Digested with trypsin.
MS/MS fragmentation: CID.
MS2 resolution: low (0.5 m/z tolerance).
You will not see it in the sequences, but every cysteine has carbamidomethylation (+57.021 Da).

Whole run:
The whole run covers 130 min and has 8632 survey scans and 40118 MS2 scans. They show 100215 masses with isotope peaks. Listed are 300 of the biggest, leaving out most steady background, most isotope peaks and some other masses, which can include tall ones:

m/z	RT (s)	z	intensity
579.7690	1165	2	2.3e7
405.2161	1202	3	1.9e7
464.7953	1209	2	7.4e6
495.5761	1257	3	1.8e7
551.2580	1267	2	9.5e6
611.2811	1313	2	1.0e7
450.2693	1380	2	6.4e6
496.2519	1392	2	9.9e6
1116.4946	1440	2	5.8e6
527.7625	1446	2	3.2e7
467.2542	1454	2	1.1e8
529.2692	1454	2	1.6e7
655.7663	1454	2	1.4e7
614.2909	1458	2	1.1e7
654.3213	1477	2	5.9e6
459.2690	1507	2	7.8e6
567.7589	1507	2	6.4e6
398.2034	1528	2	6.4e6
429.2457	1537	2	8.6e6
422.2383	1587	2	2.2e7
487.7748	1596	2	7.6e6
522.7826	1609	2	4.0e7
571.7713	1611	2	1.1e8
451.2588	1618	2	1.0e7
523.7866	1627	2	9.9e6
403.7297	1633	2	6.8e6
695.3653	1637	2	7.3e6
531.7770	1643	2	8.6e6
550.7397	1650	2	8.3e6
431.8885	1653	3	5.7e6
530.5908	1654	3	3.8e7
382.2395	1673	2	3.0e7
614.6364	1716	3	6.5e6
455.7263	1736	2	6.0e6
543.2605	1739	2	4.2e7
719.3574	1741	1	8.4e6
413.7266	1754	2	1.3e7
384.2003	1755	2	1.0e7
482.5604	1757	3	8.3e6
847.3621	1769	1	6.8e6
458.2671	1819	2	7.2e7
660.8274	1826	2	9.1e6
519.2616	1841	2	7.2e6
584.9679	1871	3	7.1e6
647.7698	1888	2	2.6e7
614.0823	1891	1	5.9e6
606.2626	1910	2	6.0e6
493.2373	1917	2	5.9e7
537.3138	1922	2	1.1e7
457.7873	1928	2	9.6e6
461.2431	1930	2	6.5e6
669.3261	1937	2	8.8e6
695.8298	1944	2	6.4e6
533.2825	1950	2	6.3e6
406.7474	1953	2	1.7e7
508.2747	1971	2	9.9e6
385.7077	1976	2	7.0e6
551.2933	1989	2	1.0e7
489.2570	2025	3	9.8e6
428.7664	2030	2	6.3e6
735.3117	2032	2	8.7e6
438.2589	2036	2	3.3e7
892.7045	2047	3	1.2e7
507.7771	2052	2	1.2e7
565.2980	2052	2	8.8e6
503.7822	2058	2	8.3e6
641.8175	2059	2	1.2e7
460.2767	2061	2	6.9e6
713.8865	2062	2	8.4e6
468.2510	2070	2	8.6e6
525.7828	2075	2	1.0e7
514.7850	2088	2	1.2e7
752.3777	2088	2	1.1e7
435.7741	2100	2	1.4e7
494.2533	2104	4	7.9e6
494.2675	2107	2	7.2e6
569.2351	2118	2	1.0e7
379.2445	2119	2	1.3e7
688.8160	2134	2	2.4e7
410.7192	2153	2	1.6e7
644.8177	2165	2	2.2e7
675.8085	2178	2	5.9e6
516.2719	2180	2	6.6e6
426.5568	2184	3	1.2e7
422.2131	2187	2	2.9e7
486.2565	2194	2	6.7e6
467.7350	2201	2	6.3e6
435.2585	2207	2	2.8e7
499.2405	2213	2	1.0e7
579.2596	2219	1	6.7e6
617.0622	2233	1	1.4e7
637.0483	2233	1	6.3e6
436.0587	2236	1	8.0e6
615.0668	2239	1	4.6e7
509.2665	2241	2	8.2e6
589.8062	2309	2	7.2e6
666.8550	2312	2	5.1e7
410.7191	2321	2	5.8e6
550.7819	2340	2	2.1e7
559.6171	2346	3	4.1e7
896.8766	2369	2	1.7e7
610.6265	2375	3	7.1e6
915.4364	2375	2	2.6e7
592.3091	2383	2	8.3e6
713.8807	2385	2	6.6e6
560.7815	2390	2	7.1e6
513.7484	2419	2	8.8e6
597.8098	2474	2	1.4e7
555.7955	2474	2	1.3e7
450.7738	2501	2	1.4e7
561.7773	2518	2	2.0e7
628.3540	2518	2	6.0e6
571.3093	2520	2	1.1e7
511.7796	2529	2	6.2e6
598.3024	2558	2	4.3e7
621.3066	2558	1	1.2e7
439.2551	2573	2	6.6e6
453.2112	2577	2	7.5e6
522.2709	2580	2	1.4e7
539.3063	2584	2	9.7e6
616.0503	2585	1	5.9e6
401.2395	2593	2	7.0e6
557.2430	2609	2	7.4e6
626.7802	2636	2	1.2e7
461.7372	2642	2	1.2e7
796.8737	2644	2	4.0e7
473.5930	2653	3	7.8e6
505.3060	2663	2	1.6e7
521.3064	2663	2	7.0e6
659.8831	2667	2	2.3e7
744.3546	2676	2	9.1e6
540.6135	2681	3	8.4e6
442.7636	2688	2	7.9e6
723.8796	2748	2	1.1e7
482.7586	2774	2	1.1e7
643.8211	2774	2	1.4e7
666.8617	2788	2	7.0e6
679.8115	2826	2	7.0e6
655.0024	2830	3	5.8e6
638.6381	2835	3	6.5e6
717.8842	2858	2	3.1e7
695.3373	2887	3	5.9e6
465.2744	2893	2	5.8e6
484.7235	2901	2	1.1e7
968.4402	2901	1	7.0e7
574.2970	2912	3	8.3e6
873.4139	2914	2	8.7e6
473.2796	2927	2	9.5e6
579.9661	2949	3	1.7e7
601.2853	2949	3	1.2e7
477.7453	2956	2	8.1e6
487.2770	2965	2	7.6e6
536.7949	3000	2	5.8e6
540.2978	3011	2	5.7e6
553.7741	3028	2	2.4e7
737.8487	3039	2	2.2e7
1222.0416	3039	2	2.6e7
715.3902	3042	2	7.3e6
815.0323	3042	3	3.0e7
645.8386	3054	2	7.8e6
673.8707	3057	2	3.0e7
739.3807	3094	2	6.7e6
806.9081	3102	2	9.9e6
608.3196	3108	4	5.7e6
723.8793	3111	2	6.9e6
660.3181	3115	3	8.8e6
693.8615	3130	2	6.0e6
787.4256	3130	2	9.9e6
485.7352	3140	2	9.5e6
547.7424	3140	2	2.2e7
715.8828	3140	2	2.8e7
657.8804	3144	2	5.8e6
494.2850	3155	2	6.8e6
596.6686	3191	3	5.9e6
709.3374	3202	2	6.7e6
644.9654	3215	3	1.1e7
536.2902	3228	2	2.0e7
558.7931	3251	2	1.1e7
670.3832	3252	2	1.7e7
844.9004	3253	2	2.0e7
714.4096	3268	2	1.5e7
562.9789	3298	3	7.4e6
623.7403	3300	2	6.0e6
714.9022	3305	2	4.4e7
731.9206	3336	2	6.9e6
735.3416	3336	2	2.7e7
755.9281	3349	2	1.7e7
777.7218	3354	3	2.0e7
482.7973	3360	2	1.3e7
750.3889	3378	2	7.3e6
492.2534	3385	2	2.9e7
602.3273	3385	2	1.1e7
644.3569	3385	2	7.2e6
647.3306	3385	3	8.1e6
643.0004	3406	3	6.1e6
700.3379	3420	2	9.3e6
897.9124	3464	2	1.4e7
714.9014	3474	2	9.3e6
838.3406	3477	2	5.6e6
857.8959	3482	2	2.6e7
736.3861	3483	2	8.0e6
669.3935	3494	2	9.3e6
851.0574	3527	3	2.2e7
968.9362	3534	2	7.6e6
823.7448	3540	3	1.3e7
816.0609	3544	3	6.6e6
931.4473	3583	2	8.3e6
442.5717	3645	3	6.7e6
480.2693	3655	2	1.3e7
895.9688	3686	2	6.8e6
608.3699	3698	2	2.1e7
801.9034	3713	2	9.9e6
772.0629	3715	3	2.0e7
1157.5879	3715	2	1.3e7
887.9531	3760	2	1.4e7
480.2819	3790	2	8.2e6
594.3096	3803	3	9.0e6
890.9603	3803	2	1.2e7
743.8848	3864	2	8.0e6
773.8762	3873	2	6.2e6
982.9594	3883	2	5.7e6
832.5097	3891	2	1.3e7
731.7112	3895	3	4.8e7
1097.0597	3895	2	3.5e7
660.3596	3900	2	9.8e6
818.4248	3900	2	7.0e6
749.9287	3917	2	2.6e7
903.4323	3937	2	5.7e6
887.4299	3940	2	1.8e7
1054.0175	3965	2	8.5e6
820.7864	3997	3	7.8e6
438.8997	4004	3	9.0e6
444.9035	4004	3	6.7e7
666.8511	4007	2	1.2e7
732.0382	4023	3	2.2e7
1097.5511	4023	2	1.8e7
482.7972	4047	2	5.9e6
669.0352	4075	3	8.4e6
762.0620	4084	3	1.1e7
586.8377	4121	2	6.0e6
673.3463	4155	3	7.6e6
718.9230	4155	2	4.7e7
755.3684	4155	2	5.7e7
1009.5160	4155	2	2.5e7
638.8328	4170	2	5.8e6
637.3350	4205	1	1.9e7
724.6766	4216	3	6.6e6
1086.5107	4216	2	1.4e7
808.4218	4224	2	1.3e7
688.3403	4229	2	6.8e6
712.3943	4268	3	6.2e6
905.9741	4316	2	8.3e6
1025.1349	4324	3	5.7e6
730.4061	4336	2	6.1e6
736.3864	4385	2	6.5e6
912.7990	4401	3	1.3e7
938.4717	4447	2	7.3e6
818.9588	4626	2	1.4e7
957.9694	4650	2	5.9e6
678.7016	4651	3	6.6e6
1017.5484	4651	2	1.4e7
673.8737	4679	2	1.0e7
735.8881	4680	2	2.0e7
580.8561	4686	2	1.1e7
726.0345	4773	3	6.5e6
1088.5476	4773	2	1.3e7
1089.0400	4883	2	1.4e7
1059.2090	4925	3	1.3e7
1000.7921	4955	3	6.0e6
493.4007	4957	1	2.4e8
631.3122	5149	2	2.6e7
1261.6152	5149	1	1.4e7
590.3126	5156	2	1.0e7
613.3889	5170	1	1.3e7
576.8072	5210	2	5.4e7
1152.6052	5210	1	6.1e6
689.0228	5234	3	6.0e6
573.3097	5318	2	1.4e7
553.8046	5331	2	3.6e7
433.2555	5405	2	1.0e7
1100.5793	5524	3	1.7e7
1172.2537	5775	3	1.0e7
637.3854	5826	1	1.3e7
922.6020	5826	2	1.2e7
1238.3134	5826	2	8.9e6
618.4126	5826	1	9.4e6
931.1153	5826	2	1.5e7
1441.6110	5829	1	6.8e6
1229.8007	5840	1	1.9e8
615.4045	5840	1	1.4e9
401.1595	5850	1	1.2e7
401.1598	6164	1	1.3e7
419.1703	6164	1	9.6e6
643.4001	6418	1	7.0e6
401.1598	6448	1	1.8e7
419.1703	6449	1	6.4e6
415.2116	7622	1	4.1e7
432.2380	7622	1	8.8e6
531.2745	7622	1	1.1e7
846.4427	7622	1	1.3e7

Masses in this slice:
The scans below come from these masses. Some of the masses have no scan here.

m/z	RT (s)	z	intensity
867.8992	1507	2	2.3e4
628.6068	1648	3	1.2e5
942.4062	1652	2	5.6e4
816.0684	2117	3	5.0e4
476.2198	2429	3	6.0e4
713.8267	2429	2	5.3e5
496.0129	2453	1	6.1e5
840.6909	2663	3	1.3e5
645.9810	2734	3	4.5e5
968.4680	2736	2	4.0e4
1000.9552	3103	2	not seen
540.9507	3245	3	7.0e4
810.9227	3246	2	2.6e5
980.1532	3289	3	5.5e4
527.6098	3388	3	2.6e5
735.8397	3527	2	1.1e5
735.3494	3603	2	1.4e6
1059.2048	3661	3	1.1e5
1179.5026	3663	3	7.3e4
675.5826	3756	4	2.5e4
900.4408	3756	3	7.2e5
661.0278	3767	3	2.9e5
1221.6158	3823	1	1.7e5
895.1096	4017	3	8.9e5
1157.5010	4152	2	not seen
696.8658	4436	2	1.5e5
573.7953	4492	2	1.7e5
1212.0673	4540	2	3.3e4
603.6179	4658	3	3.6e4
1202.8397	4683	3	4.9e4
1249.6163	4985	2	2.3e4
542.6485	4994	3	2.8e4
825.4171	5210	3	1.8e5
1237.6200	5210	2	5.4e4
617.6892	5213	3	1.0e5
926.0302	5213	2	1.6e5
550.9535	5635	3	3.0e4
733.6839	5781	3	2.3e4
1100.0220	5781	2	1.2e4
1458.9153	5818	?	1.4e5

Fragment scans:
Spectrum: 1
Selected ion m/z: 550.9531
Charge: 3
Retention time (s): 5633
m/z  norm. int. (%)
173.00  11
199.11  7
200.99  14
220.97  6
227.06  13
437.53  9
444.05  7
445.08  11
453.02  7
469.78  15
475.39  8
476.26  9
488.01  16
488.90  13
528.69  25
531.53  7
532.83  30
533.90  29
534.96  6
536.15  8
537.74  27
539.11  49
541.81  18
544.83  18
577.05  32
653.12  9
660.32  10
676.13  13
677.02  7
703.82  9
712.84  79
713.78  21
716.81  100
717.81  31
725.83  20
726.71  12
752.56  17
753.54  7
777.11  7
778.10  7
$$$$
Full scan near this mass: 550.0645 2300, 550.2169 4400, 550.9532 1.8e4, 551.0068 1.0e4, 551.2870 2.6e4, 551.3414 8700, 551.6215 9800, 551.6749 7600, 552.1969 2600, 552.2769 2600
Annotated peaks: none
Peptide candidates: unidentified

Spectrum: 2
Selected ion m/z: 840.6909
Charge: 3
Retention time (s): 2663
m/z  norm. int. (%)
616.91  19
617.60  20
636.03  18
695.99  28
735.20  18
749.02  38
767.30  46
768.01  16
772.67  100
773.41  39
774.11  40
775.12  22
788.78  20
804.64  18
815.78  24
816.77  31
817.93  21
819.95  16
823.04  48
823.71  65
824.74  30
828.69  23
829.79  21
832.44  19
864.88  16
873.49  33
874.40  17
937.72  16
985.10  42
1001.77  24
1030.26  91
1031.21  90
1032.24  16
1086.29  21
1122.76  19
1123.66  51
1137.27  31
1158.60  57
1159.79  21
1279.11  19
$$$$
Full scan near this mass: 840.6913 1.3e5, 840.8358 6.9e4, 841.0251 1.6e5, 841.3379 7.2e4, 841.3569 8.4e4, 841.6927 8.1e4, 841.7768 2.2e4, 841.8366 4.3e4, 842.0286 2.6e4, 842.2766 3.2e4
Annotated peaks: y19+++ (749.02), y20+++ (772.67), y6+ (774.11), y6+ isotope (775.12), b14++ (788.78), y13++ (815.78), y14++ (873.49), y15++ (937.72), y16++ (1001.77), y17++ (1030.26), b20++ (1137.27), y20++ (1158.60)
Peptide candidates: {"GFAGQGQEDCHCTQGIYTFDTK": 0.90}

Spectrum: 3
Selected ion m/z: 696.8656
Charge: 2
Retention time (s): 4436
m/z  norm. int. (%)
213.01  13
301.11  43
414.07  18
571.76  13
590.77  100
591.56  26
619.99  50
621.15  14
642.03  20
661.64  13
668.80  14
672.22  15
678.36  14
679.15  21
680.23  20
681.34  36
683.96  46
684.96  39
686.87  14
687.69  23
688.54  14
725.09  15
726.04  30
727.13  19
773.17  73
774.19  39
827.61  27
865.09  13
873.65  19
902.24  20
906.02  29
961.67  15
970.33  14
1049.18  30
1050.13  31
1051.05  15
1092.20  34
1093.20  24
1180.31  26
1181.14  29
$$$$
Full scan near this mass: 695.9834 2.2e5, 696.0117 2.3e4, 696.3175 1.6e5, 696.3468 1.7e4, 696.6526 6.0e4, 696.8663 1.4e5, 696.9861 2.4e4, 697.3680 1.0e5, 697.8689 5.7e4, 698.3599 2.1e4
Annotated peaks: b2+ (213.01), y3+ (301.11), y4+ (414.07), y10++ (590.77), b5+ (619.99), b5+ isotope (621.15), p-H2O++ (687.69), y7+ (773.17), y7+ isotope (774.19), y8+ (902.24), y9+ (1049.18), b9+ (1092.20), b9+ isotope (1093.20), y10+ (1180.31)
Peptide candidates: {"IVMFEPFDLPGK": 0.99}

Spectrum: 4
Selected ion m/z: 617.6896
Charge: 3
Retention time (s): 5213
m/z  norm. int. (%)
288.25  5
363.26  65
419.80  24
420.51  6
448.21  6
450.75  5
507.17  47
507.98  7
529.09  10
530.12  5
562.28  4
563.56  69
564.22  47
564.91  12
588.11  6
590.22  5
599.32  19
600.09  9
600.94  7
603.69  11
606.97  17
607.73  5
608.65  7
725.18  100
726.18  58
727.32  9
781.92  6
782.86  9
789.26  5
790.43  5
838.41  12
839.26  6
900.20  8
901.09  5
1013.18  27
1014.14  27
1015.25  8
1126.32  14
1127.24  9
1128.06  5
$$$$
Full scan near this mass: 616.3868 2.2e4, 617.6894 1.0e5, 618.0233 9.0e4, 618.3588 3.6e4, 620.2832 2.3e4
Annotated peaks: y6++ (363.26), y7++ (419.80), b8++ (450.75), b9++ (507.17), y4+ (529.09), b10++ (563.56), b11-H2O++ or b11-NH3++ (603.69), y6+ (725.18), y6+ isotope (726.18), b14++ (782.86), y7+ (838.41), y7+ isotope (839.26), b8+ (900.20), b8+ isotope (901.09), b9+ (1013.18), b10+ (1126.32), b10+ isotope (1127.24)
Peptide candidates: {"VPYDWAPAILPVQILR": 0.90}

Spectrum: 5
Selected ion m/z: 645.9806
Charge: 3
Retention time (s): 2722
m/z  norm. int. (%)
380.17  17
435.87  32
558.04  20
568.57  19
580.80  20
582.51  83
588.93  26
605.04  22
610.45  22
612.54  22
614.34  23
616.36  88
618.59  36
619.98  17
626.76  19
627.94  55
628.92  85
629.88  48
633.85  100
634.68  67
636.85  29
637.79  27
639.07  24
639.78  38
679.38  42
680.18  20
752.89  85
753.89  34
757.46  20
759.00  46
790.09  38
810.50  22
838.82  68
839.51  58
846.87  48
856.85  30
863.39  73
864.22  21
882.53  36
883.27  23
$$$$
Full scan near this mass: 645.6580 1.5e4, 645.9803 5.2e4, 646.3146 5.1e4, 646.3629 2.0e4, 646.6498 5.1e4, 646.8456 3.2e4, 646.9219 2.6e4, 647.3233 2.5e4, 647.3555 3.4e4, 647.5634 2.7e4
Annotated peaks: y18+++ (588.93), b13++ (618.59), y13-H2O++ (619.98), y13++ (628.92), y14++ (679.38), y15++ (752.89), y16++ (810.50), y17++ (838.82), y18++ (882.53)
Peptide candidates: {"DGSGDFTTVGEAVAAAPDKK": 0.90}

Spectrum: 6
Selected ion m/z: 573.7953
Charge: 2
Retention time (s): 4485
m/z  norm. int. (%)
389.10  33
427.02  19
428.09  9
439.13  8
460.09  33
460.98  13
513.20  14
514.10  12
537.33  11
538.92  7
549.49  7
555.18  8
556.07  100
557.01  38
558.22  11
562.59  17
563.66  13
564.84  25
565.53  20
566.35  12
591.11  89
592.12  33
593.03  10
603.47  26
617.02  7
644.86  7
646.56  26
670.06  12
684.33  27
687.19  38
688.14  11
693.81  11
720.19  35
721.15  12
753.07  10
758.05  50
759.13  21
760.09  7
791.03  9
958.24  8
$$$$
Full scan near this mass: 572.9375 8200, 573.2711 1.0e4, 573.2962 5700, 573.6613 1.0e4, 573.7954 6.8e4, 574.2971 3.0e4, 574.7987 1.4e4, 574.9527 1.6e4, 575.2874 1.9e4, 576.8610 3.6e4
Annotated peaks: y4+ (389.10), b5+ (427.02), y5+ (460.09), y5+ isotope (460.98), b6+ (556.07), b6+ isotope (557.01), p-H2O++ (564.84), y6+ (591.11), y6+ isotope (592.12), b7-NH3+ (670.06), b7+ (687.19), b7+ isotope (688.14), y7+ (720.19), y7+ isotope (721.15), b8+ (758.05), b8+ isotope (759.13), b10+ (958.24)
Peptide candidates: {"GANLAEMASIGL": 0.98}

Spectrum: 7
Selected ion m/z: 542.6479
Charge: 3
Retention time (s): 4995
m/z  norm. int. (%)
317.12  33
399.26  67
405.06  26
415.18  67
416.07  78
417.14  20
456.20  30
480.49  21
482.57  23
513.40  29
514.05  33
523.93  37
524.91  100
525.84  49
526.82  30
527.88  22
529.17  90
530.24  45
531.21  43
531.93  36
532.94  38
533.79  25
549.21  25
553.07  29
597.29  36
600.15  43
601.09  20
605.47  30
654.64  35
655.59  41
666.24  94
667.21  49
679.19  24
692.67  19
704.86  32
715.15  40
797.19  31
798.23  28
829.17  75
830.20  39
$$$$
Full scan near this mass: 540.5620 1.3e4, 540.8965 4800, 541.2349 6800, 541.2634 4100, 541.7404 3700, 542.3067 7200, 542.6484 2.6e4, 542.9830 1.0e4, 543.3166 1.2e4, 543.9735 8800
Annotated peaks: y3+ (317.12), b7++ (399.26), y8++ (415.18), y4+ (416.07), y4+ isotope (417.14), b8++ (456.20), y9++ (480.49), b9++ (514.05), y5+ (529.17), b10++ (549.21), b5+ (553.07), y6+ (600.15), b11++ (605.47), b12++ (655.59), b6+ (666.24), b6+ isotope (667.21), b13++ (704.86), y7+ (715.15), b7+ (797.19), y8+ (829.17), y8+ isotope (830.20)
Peptide candidates: {"TPLIQLMNDALVVAK": 0.99}

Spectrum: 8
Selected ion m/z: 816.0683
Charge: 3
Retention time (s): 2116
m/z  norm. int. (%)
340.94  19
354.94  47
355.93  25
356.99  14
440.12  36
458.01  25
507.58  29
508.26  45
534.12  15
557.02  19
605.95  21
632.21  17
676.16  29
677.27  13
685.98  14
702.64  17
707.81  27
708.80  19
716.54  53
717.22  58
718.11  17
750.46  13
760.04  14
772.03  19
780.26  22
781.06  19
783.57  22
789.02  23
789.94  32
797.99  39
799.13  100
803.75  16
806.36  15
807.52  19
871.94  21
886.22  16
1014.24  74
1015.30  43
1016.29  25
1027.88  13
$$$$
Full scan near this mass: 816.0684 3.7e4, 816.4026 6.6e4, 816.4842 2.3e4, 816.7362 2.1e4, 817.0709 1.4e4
Annotated peaks: y11++ (507.58), y6+ (534.12), b5-H2O+ (557.02), y8+ (676.16), y8+ isotope (677.27), b14-H2O++ (707.81), b14++ (717.22), y16++ (750.46), y9+ (789.02), y19++ (871.94), b17++ (886.22), y11+ (1014.24), y11+ isotope (1015.30)
Peptide candidates: {"KM[Oxidation]VSIEGGEGGDQQPQIAAAATSGK": 0.85}

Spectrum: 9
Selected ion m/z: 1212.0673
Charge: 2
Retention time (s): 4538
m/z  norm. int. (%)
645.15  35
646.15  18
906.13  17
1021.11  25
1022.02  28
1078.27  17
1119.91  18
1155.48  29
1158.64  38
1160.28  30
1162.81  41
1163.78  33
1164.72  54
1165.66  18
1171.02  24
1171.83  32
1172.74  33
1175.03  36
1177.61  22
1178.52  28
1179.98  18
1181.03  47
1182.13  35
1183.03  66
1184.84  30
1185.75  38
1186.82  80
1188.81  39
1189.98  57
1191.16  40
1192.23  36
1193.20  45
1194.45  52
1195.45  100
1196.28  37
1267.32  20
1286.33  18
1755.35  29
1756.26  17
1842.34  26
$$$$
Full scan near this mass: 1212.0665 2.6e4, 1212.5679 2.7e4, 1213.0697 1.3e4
Annotated peaks: y7+ (645.15), y7+ isotope (646.15), y10+ (906.13), y13+ (1267.32)
Peptide candidates: {"EPLLESPFENFVDSSSPN[Deamidated]GAASK": 0.55}

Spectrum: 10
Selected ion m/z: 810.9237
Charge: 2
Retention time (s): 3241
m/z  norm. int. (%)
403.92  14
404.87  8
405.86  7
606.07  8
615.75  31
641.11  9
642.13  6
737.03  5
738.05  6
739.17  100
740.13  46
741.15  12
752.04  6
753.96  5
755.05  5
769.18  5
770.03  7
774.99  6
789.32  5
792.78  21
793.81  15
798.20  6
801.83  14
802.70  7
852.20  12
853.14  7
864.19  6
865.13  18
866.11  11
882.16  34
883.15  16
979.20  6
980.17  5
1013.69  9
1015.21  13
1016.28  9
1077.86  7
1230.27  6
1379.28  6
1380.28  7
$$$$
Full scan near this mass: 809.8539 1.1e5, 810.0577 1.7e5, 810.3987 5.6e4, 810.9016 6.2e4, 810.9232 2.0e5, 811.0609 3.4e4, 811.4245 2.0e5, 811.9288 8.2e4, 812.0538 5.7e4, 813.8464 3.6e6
Annotated peaks: b5+ (606.07), y5+ (642.13), y6+ (739.17), y6+ isotope (740.13), b6-NH3+ (752.04), b6+ (769.18), p-H2O++ (801.83), y7+ (852.20), y7+ isotope (853.14), b7-H2O+ (864.19), b7-NH3+ (865.13), b7-NH3+ isotope (866.11), b7+ (882.16), b7+ isotope (883.15), b8+ (979.20), b8+ isotope (980.17), y8+ (1015.21), y8+ isotope (1016.28)
Peptide candidates: {"LQSNYYIPEQLPR": 0.99}

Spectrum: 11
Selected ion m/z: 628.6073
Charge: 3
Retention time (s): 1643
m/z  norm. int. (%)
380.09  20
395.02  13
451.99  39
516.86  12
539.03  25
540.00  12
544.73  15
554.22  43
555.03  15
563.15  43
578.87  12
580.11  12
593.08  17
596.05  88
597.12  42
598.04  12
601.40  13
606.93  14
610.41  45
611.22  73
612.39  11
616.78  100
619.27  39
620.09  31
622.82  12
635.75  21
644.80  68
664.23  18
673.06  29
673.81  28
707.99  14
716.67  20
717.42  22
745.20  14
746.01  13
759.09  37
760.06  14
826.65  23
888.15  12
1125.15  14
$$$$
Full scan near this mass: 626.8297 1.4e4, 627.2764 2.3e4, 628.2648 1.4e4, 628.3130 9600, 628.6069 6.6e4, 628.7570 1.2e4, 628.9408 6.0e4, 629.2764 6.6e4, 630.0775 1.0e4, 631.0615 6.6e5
Annotated peaks: y7++ (380.09), y3+ (395.02), y4+ (451.99), y10++ (516.86), y5+ (539.03), y5+ isotope (540.00), b10-H2O++ (554.22), b10++ (563.15), y6+ (596.05), y6+ isotope (597.12), y12++ (611.22), b11-H2O++ (635.75), b11++ (644.80), b12-H2O++ or b5+ (664.23), b12++ (673.06), b13++ (716.67), b14++ (745.20), y7+ (759.09), y7+ isotope (760.06), b15++ (826.65), y8+ (888.15), b10+ (1125.15)
Peptide candidates: {"KNEYESTGSEYGSGYGR": 0.99}

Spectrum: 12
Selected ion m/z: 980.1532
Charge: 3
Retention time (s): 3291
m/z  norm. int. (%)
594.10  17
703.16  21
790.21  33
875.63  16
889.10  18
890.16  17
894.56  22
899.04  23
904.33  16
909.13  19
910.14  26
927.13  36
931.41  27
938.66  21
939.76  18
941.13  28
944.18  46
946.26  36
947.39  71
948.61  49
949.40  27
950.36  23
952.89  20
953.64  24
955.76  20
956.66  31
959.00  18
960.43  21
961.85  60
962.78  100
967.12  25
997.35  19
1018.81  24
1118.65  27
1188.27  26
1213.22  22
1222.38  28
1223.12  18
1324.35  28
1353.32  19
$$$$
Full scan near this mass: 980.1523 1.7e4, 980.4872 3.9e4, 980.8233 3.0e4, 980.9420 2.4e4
Annotated peaks: y6+ (703.16), b19-H2O++ (931.41), y8+ (946.26), y18++ (947.39), b20++ (997.35), b22++ (1118.65), y26++ (1324.35)
Peptide candidates: {"YQGSNRPVSGPPPGGPTTEIGWSLEQAR": 0.90}

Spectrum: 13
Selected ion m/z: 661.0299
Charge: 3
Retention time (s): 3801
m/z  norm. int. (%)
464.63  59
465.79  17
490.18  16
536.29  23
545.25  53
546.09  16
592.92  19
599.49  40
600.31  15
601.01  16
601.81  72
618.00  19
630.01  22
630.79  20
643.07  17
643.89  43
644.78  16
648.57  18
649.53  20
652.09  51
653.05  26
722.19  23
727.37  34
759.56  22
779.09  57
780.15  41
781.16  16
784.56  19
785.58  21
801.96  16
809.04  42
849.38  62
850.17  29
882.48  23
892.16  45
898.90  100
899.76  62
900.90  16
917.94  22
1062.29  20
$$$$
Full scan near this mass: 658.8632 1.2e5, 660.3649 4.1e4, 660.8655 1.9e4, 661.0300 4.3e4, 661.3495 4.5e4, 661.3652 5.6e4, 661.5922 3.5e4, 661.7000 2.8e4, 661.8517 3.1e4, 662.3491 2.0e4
Annotated peaks: b10-H2O++ (536.29), b10++ (545.25), b11-H2O++ or y5+ (592.92), y16+++ (599.49), b11++ (601.81), b12++ or b6-H2O+ (630.01), y6+ (722.19), b14++ (759.56), y7+ (779.09), y14++ (784.56), b15++ (809.04), b16++ (882.48), y8+ (892.16), y16++ (898.90), b17++ (917.94)
Peptide candidates: {"ALQTHPNITLIGEEVFAK": 0.99}

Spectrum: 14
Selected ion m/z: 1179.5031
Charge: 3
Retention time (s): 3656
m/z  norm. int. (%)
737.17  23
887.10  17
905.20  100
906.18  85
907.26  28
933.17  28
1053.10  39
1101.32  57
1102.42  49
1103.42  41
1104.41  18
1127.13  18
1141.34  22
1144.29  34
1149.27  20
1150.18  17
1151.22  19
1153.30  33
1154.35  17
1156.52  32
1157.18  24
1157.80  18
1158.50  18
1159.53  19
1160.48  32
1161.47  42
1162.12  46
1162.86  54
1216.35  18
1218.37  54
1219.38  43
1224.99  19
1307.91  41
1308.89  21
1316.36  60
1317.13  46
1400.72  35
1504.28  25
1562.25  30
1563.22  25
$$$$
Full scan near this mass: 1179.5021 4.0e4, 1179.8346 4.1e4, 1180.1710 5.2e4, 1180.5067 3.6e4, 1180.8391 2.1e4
Annotated peaks: y7+ (737.17), y9+ (905.20), y19++ (1053.10), y11+ (1101.32), y30+++ (1141.34), y21++ or b19++ (1160.48), y12+ (1216.35), b20++ or b10+ (1218.37), y22++ (1224.99), b22++ (1316.36), b24++ (1400.72), y27++ or b26-H2O++ (1504.28), b27++ (1562.25)
Peptide candidates: {"NNWDDEDAEEDVKDNWDDDDPVPAPEPAPVK": 0.90}

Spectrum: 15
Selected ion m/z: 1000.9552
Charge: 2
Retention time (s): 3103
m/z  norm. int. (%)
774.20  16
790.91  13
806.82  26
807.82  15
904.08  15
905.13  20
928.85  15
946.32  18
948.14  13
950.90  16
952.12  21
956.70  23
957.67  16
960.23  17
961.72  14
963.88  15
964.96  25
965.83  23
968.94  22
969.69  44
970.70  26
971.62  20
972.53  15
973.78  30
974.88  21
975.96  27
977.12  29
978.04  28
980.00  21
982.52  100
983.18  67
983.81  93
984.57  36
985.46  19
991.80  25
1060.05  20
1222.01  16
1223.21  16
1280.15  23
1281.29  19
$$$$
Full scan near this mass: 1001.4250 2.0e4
Annotated peaks: y9+ (946.32)
Peptide candidates: {"AFSNMAVGYNN[Deamidated]VDVDAANK": 0.15, "AFSNMAVGYNNVDVDAAN[Deamidated]K": 0.15}
Too few site-determining ions to place the modification firmly.

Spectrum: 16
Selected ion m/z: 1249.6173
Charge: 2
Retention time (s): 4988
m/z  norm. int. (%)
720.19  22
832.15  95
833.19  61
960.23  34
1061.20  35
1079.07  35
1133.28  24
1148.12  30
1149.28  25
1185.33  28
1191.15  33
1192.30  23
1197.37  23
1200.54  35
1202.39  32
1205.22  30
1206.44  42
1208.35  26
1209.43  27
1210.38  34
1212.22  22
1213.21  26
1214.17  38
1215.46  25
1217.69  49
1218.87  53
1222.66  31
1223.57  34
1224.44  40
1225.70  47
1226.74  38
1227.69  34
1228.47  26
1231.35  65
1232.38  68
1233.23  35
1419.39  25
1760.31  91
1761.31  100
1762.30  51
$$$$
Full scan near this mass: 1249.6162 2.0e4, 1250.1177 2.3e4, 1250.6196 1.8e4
Annotated peaks: b6-H2O+ (720.19), y7+ (832.15), y7+ isotope (833.19), y9+ (960.23), y10+ (1061.20), b9+ (1079.07), b10-NH3+ (1133.28), y11+ (1148.12), y11+ isotope (1149.28), y22++ (1185.33), y14+ or b13-H2O+ (1419.39)
Peptide candidates: {"QLTFTFPEDAVTSTGAPFWSAPK": 0.90}

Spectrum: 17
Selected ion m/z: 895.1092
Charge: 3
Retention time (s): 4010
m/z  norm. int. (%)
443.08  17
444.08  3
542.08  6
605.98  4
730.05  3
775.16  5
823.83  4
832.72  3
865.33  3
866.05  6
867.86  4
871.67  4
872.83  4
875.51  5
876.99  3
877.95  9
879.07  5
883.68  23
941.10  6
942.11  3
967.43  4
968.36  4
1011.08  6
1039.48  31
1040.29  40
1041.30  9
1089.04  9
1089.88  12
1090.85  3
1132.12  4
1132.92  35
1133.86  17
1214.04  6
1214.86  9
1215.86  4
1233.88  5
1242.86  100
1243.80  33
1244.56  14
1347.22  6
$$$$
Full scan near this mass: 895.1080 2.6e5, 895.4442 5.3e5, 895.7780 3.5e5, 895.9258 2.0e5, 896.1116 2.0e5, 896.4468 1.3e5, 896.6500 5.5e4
Annotated peaks: b16++ (832.72), y24+++ (871.67), y17++ (967.43), y18++ (1011.08), y19++ or b20++ (1039.48), y20++ (1089.04), y21++ (1132.92), y22++ (1214.04), y23++ (1242.86)
Peptide candidates: {"AQGYSVGSSLVEEDKLDLANSLMEK": 0.90}

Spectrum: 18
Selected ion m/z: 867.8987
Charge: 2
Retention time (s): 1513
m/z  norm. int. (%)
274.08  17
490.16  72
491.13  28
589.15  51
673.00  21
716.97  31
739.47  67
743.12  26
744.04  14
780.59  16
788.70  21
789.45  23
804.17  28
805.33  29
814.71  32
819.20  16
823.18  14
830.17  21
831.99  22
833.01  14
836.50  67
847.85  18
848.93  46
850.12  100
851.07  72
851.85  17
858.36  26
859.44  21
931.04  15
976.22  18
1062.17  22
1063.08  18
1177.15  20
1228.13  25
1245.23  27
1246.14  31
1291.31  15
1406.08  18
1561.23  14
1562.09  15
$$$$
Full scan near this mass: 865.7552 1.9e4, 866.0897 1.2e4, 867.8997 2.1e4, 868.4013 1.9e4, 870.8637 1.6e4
Annotated peaks: y2+ (274.08), y4+ (490.16), y4+ isotope (491.13), y5+ (589.15), b7+ (673.00), y6+ (716.97), y14++ (739.47), b8-NH3+ (743.12), b8-NH3+ isotope (744.04), y15++ (788.70), y7+ (804.17), b10+ (931.04), y10+ (1062.17), y10+ isotope (1063.08), y11+ (1177.15), b13-NH3+ (1228.13), b13+ (1245.23), y12+ (1291.31)
Peptide candidates: {"SAVADNDSGNSQVSEVR": 0.99}

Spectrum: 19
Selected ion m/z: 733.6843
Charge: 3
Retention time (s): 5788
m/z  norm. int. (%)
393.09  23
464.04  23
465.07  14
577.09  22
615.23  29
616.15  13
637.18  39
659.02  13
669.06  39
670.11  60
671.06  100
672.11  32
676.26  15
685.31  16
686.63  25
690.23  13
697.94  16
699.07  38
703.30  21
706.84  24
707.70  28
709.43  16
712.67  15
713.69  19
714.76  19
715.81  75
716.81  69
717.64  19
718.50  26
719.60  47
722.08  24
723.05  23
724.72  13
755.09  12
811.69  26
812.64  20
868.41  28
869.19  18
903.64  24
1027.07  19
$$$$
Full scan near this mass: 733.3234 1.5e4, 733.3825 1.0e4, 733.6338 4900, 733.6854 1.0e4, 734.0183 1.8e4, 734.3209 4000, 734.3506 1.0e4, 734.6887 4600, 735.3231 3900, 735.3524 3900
Annotated peaks: y3+ (393.09), y4+ (464.04), y5+ (577.09), b11-H2O++ (615.23), b6-NH3+ (659.02), b6+ (676.26), y6+ (690.23), y12++ (713.69), b13++ or b7-H2O+ (755.09), b14++ (811.69), b15++ (868.41), b16++ (903.64), b18++ or y18-H2O++ (1027.07)
Peptide candidates: {"QDDGPYPTELMDFLIAM[Oxidation]VK": 0.90}

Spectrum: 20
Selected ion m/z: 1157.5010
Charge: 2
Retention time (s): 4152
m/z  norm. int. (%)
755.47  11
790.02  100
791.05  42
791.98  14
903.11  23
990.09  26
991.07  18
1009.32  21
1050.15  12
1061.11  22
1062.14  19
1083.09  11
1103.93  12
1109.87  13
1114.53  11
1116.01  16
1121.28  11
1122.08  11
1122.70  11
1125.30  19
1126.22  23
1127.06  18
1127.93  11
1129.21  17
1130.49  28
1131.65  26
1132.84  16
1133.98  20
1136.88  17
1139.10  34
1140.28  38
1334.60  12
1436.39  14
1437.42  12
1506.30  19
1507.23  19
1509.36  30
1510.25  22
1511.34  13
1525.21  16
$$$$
Annotated peaks: y6+ (790.02), y6+ isotope (791.05), y7+ (903.11), y8+ (990.09), y8+ isotope (991.07), y9+ (1061.11), b11-H2O+ (1122.08), b11+ (1140.28), y12+ (1436.39), y12+ isotope (1437.42), b15-H2O+ (1506.30), b15-H2O+ isotope (1507.23)
Peptide candidates: {"TGGPAESYDDFLASLPENDCR": 0.90}

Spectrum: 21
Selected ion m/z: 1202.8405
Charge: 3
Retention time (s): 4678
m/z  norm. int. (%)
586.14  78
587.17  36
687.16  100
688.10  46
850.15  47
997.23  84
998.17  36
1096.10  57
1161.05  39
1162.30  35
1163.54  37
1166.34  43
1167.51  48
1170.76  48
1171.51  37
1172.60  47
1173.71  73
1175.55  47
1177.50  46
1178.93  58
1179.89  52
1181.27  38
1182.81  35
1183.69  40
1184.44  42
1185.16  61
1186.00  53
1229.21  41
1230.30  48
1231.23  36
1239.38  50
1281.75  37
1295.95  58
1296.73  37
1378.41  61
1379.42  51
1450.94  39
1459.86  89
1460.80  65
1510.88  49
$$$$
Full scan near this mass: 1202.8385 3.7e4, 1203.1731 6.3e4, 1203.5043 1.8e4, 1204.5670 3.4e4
Annotated peaks: y5+ (586.14), y5+ isotope (587.17), y6+ (687.16), y6+ isotope (688.10), y7+ (850.15), y8+ (997.23), y8+ isotope (998.17), y10+ (1229.21), b24++ (1239.38), b26++ (1378.41), b27++ (1459.86), b28++ (1510.88)
Peptide candidates: {"DWPGTGSFYGNYDSGGECGVAAQTMFYTPAENR as its M+1 isotope": 0.90}

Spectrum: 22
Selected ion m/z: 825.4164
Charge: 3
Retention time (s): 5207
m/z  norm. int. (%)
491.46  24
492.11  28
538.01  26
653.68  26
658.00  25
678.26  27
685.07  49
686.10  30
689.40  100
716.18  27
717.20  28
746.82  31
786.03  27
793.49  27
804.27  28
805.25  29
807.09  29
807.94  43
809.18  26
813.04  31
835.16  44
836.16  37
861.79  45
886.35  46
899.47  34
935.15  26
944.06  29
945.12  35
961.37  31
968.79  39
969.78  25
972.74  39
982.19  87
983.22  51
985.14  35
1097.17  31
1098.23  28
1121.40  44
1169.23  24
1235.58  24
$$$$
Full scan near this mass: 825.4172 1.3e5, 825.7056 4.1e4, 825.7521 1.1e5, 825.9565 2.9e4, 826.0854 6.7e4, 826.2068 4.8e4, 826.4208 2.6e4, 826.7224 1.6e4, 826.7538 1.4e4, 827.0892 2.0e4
Annotated peaks: y8++ (491.46), y4+ (538.01), b12++ (653.68), y5+ (685.07), b13++ (689.40), b14++ (746.82), b7+ (835.16), b17-H2O++ (886.35), b18++ (968.79), y8+ (982.19), y8+ isotope (983.22), y9+ (1097.17), b10+ (1121.40)
Peptide candidates: {"IPLPEWVSQAGQADPSIFFTDR": 0.90}

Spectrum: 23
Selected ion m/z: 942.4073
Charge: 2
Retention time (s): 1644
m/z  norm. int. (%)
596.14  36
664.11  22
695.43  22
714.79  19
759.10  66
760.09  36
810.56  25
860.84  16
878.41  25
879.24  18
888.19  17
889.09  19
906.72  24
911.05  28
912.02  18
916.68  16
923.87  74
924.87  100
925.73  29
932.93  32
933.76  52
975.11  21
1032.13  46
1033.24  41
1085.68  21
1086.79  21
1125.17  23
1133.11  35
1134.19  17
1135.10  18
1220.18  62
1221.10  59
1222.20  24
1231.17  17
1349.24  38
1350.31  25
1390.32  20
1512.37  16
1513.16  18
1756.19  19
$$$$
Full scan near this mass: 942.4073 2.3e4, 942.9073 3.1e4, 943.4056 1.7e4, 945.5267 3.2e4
Same neutral mass as scan 11, at another charge and at about the same time. Shared peaks include scan 11's b10+, y6+, y7+ and y8+.
Annotated peaks: y6+ (596.14), b5+ (664.11), y7+ (759.10), y7+ isotope (760.09), y16++ (878.41), y8+ (888.19), p-H2O++ (932.93), y9+ (975.11), y10+ (1032.13), b10+ (1125.17), y11+ (1133.11), y11+ isotope (1134.19), y12+ (1220.18), y12+ isotope (1221.10), y13+ (1349.24), y13+ isotope (1350.31), y14+ (1512.37)
Peptide candidates: {"KNEYESTGSEYGSGYGR": 0.99}

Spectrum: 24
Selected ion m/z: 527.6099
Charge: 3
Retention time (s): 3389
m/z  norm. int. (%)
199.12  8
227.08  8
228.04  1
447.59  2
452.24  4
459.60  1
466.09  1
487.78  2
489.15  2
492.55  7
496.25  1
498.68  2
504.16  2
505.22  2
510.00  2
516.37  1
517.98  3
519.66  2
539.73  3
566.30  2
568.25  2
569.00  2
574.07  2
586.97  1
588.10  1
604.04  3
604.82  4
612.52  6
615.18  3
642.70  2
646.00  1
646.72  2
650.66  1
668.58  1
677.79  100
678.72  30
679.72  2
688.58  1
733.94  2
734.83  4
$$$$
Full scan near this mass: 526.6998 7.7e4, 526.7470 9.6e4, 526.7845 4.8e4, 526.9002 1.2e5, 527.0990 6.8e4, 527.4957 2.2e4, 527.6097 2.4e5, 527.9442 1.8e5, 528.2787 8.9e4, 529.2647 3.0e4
Annotated peaks: a2+ (199.12), b2+ (227.08), y8++ (504.16), y9++ (539.73), y11++ (677.79)
Peptide candidates: {"LLFEALTYSHVCK": 0.99}

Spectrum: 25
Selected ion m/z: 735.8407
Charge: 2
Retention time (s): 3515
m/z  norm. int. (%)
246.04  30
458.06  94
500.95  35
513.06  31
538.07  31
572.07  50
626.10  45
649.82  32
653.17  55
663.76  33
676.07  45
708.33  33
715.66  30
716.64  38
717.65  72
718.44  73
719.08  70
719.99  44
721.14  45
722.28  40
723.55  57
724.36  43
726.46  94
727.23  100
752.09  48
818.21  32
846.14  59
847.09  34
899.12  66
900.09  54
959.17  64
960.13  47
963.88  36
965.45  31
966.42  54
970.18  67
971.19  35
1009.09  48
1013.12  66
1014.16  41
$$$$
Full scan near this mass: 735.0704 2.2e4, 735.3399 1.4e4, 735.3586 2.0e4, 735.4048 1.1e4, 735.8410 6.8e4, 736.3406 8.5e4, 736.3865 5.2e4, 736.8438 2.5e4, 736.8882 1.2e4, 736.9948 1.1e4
Annotated peaks: b5+ (500.95), y4+ (538.07), b6+ (572.07), y11++ (649.82), y5+ (653.17), b7+ (719.08), p-H2O++ (726.46), y6+ (752.09), b8+ (818.21), y7+ (899.12), y8+ (970.18), y8+ isotope (971.19)
Peptide candidates: {"DGSQLAFVDN[Deamidated]EFK": 0.95}

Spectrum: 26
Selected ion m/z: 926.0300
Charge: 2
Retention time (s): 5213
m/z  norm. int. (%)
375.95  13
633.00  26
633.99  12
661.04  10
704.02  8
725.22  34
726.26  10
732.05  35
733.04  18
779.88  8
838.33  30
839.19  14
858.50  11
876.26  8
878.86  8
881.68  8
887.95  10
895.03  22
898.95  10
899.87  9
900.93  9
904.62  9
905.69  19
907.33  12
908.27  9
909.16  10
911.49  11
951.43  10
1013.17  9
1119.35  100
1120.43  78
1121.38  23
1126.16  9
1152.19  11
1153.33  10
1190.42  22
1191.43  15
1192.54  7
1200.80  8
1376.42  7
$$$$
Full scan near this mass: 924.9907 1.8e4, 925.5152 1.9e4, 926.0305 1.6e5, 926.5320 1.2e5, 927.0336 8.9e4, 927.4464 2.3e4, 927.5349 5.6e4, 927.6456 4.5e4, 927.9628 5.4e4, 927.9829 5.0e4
The same neutral mass as scan 4, at another charge and at about the same time. The peaks in common include that scan's b9+, y6+ and y7+.
Annotated peaks: a5+ (633.00), b5+ (661.04), a6+ (704.02), y6+ (725.22), y6+ isotope (726.26), b6+ (732.05), b6+ isotope (733.04), y7+ (838.33), y7+ isotope (839.19), y15++ (876.26), y8+ (951.43), b9+ (1013.17), y10+ (1119.35), y10+ isotope (1120.43), y11+ (1190.42), y11+ isotope (1191.43), y12+ (1376.42)
Peptide candidates: {"VPYDWAPAILPVQILR": 0.90}

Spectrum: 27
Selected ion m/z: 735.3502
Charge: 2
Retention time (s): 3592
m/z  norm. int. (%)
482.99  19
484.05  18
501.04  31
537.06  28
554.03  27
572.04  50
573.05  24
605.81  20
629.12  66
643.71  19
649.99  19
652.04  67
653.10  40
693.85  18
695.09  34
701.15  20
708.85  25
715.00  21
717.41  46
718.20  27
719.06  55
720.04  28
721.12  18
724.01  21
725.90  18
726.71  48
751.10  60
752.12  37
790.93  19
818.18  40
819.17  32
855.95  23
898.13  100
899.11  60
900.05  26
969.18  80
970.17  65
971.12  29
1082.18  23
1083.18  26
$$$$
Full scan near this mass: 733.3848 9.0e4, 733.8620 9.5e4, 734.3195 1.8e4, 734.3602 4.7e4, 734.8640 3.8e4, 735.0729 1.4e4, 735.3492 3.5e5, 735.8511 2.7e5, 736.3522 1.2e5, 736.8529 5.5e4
Against scan 25, the neutral mass is about 0.98 Da lighter. The peaks in common include scan 25's b5+, b6+, b7+ and b8+.
Annotated peaks: b5-H2O+ (482.99), b5+ (501.04), y4+ (537.06), b6-H2O+ (554.03), b6+ (572.04), b6+ isotope (573.05), y10++ (605.81), y5+ (652.04), b7-H2O+ (701.15), b7+ (719.06), b7+ isotope (720.04), y6+ (751.10), y6+ isotope (752.12), b8+ (818.18), y7+ (898.13), y7+ isotope (899.11), y8+ (969.18), y9+ (1082.18)
Peptide candidates: {"DGSQLAFVDNEFK": 0.99}

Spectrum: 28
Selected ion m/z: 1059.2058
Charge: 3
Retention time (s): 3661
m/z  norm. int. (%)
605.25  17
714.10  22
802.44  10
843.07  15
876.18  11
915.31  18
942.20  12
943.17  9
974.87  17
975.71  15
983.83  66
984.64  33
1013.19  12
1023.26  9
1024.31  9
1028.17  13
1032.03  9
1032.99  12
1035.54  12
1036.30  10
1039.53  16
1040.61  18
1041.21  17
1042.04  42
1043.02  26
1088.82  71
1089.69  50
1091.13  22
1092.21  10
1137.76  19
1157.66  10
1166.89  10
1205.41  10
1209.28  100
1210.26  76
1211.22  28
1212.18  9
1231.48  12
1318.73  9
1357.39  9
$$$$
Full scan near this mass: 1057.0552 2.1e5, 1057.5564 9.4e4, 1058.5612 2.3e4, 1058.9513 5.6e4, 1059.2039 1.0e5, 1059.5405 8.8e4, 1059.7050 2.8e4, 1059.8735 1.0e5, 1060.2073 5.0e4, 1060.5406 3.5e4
Annotated peaks: none
Peptide candidates: none found

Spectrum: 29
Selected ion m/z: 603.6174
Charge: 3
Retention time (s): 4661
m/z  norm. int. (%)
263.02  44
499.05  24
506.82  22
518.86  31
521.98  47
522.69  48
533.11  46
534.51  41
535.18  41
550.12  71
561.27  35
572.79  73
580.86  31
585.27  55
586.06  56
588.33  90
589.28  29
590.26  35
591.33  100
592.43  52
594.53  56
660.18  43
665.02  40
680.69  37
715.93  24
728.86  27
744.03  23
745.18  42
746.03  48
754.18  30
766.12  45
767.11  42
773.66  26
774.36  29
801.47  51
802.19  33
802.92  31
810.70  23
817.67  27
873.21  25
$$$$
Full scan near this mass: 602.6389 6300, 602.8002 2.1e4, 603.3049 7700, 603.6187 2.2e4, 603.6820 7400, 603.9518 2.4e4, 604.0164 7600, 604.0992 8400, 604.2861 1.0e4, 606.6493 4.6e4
Annotated peaks: b10++ (522.69), y9++ (533.11), y4+ (550.12), b11++ (572.79), y10++ (590.26), y5+ (665.02), b7+ (744.03), y13++ (754.18), y6+ (766.12), y14++ (810.70), b15++ (817.67), b8+ (873.21)
Peptide candidates: {"GMIEEALEVATDPDYR": 0.99}

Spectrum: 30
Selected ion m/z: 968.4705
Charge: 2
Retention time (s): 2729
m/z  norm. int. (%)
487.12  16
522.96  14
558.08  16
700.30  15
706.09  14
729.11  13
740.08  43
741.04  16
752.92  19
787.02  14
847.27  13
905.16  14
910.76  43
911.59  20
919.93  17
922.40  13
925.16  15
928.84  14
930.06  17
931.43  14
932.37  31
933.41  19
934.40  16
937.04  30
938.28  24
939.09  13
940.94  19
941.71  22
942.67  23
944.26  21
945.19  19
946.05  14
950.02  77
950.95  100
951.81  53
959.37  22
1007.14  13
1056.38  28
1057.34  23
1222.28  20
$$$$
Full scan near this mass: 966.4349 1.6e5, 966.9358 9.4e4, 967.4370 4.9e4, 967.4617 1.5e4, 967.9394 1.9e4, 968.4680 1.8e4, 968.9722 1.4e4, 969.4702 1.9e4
Annotated peaks: y4+ (487.12), y5+ (558.08), y7+ (700.30), y15++ (752.92), y19++ (910.76), b10+ (937.04), p-H2O++ (959.37), y11+ (1056.38), y11+ isotope (1057.34)
Peptide candidates: {"DGSGDFTTVGEAVAAAPDKK": 0.90}

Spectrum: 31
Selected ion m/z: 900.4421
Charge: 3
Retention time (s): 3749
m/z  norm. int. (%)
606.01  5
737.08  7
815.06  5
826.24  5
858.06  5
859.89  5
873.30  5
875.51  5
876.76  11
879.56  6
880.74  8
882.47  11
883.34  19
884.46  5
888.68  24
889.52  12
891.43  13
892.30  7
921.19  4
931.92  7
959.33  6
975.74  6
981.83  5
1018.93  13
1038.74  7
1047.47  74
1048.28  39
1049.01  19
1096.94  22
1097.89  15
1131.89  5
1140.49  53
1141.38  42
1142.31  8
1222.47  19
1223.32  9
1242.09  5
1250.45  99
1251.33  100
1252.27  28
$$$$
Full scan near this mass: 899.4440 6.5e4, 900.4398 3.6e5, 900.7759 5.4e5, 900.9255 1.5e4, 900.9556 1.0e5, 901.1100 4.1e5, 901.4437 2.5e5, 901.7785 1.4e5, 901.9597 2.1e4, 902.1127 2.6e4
Compared with scan 17, the neutral mass is about 16.00 Da heavier. Moved by the same mass, divided by the ion's charge: that scan's y17++ to 975.74, y18++ to 1018.93, y20++ to 1096.94, y21++ to 1140.49, y22++ to 1222.47.
Annotated peaks: y14++ (826.24), y15++ (875.51), y24+++ (876.76), y16++ (931.92), y17++ (975.74), y18++ (1018.93), y19++ (1047.47), y20++ (1096.94), y21++ (1140.49), y22++ (1222.47), y23++ (1250.45)
Peptide candidates: {"AQGYSVGSSLVEEDKLDLANSLM[Oxidation]EK": 0.99}

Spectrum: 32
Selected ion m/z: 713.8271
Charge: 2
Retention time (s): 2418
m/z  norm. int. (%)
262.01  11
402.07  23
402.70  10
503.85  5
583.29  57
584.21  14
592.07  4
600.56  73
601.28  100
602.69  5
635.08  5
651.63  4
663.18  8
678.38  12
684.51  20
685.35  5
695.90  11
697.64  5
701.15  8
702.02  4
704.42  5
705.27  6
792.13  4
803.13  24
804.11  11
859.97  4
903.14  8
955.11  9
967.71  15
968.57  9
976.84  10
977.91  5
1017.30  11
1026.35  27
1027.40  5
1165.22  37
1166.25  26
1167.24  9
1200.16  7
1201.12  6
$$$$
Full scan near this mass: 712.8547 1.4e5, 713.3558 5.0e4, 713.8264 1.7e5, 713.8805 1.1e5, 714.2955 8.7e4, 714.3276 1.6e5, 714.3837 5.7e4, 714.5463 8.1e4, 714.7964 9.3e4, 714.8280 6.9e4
Annotated peaks: b2+ (262.01), y9++ (583.29), b5+ (635.08), y5+ (663.18), y6+ (792.13), y7+ (955.11), y9+ (1165.22), y9+ isotope (1166.25)
Peptide candidates: {"TCPIYENICTR": 0.90}

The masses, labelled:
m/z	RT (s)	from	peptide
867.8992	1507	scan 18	SAVADNDSGNSQVSEVR
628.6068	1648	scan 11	KNEYESTGSEYGSGYGR
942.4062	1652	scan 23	KNEYESTGSEYGSGYGR
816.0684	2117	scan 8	KM[Oxidation]VSIEGGEGGDQQPQIAAAATSGK
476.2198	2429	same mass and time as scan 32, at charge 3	TCPIYENICTR
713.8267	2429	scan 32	TCPIYENICTR
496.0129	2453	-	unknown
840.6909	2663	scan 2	GFAGQGQEDCHCTQGIYTFDTK
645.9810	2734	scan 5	DGSGDFTTVGEAVAAAPDKK
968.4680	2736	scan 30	DGSGDFTTVGEAVAAAPDKK
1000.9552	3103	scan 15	AFSNMAVGYNN[Deamidated]VDVDAANK (only a guess)
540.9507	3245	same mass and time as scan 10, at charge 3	LQSNYYIPEQLPR
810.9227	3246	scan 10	LQSNYYIPEQLPR
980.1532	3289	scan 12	YQGSNRPVSGPPPGGPTTEIGWSLEQAR
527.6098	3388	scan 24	LLFEALTYSHVCK
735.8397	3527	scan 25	DGSQLAFVDN[Deamidated]EFK
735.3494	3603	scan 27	DGSQLAFVDNEFK
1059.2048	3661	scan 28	unknown
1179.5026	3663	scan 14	NNWDDEDAEEDVKDNWDDDDPVPAPEPAPVK
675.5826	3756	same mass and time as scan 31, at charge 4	AQGYSVGSSLVEEDKLDLANSLM[Oxidation]EK
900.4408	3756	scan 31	AQGYSVGSSLVEEDKLDLANSLM[Oxidation]EK
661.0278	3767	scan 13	ALQTHPNITLIGEEVFAK
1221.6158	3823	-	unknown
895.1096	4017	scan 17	AQGYSVGSSLVEEDKLDLANSLMEK
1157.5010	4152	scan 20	TGGPAESYDDFLASLPENDCR
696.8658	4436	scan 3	IVMFEPFDLPGK
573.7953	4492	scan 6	GANLAEMASIGL
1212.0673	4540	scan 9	EPLLESPFENFVDSSSPN[Deamidated]GAASK (uncertain)
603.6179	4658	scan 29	GMIEEALEVATDPDYR
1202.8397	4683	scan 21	DWPGTGSFYGNYDSGGECGVAAQTMFYTPAENR as its M+1 isotope
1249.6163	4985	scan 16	QLTFTFPEDAVTSTGAPFWSAPK
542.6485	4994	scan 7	TPLIQLMNDALVVAK
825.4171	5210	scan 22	IPLPEWVSQAGQADPSIFFTDR
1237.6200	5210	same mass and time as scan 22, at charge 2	IPLPEWVSQAGQADPSIFFTDR
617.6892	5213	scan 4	VPYDWAPAILPVQILR
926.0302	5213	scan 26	VPYDWAPAILPVQILR
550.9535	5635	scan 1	unknown
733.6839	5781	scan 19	QDDGPYPTELMDFLIAM[Oxidation]VK
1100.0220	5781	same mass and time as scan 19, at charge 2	QDDGPYPTELMDFLIAM[Oxidation]VK
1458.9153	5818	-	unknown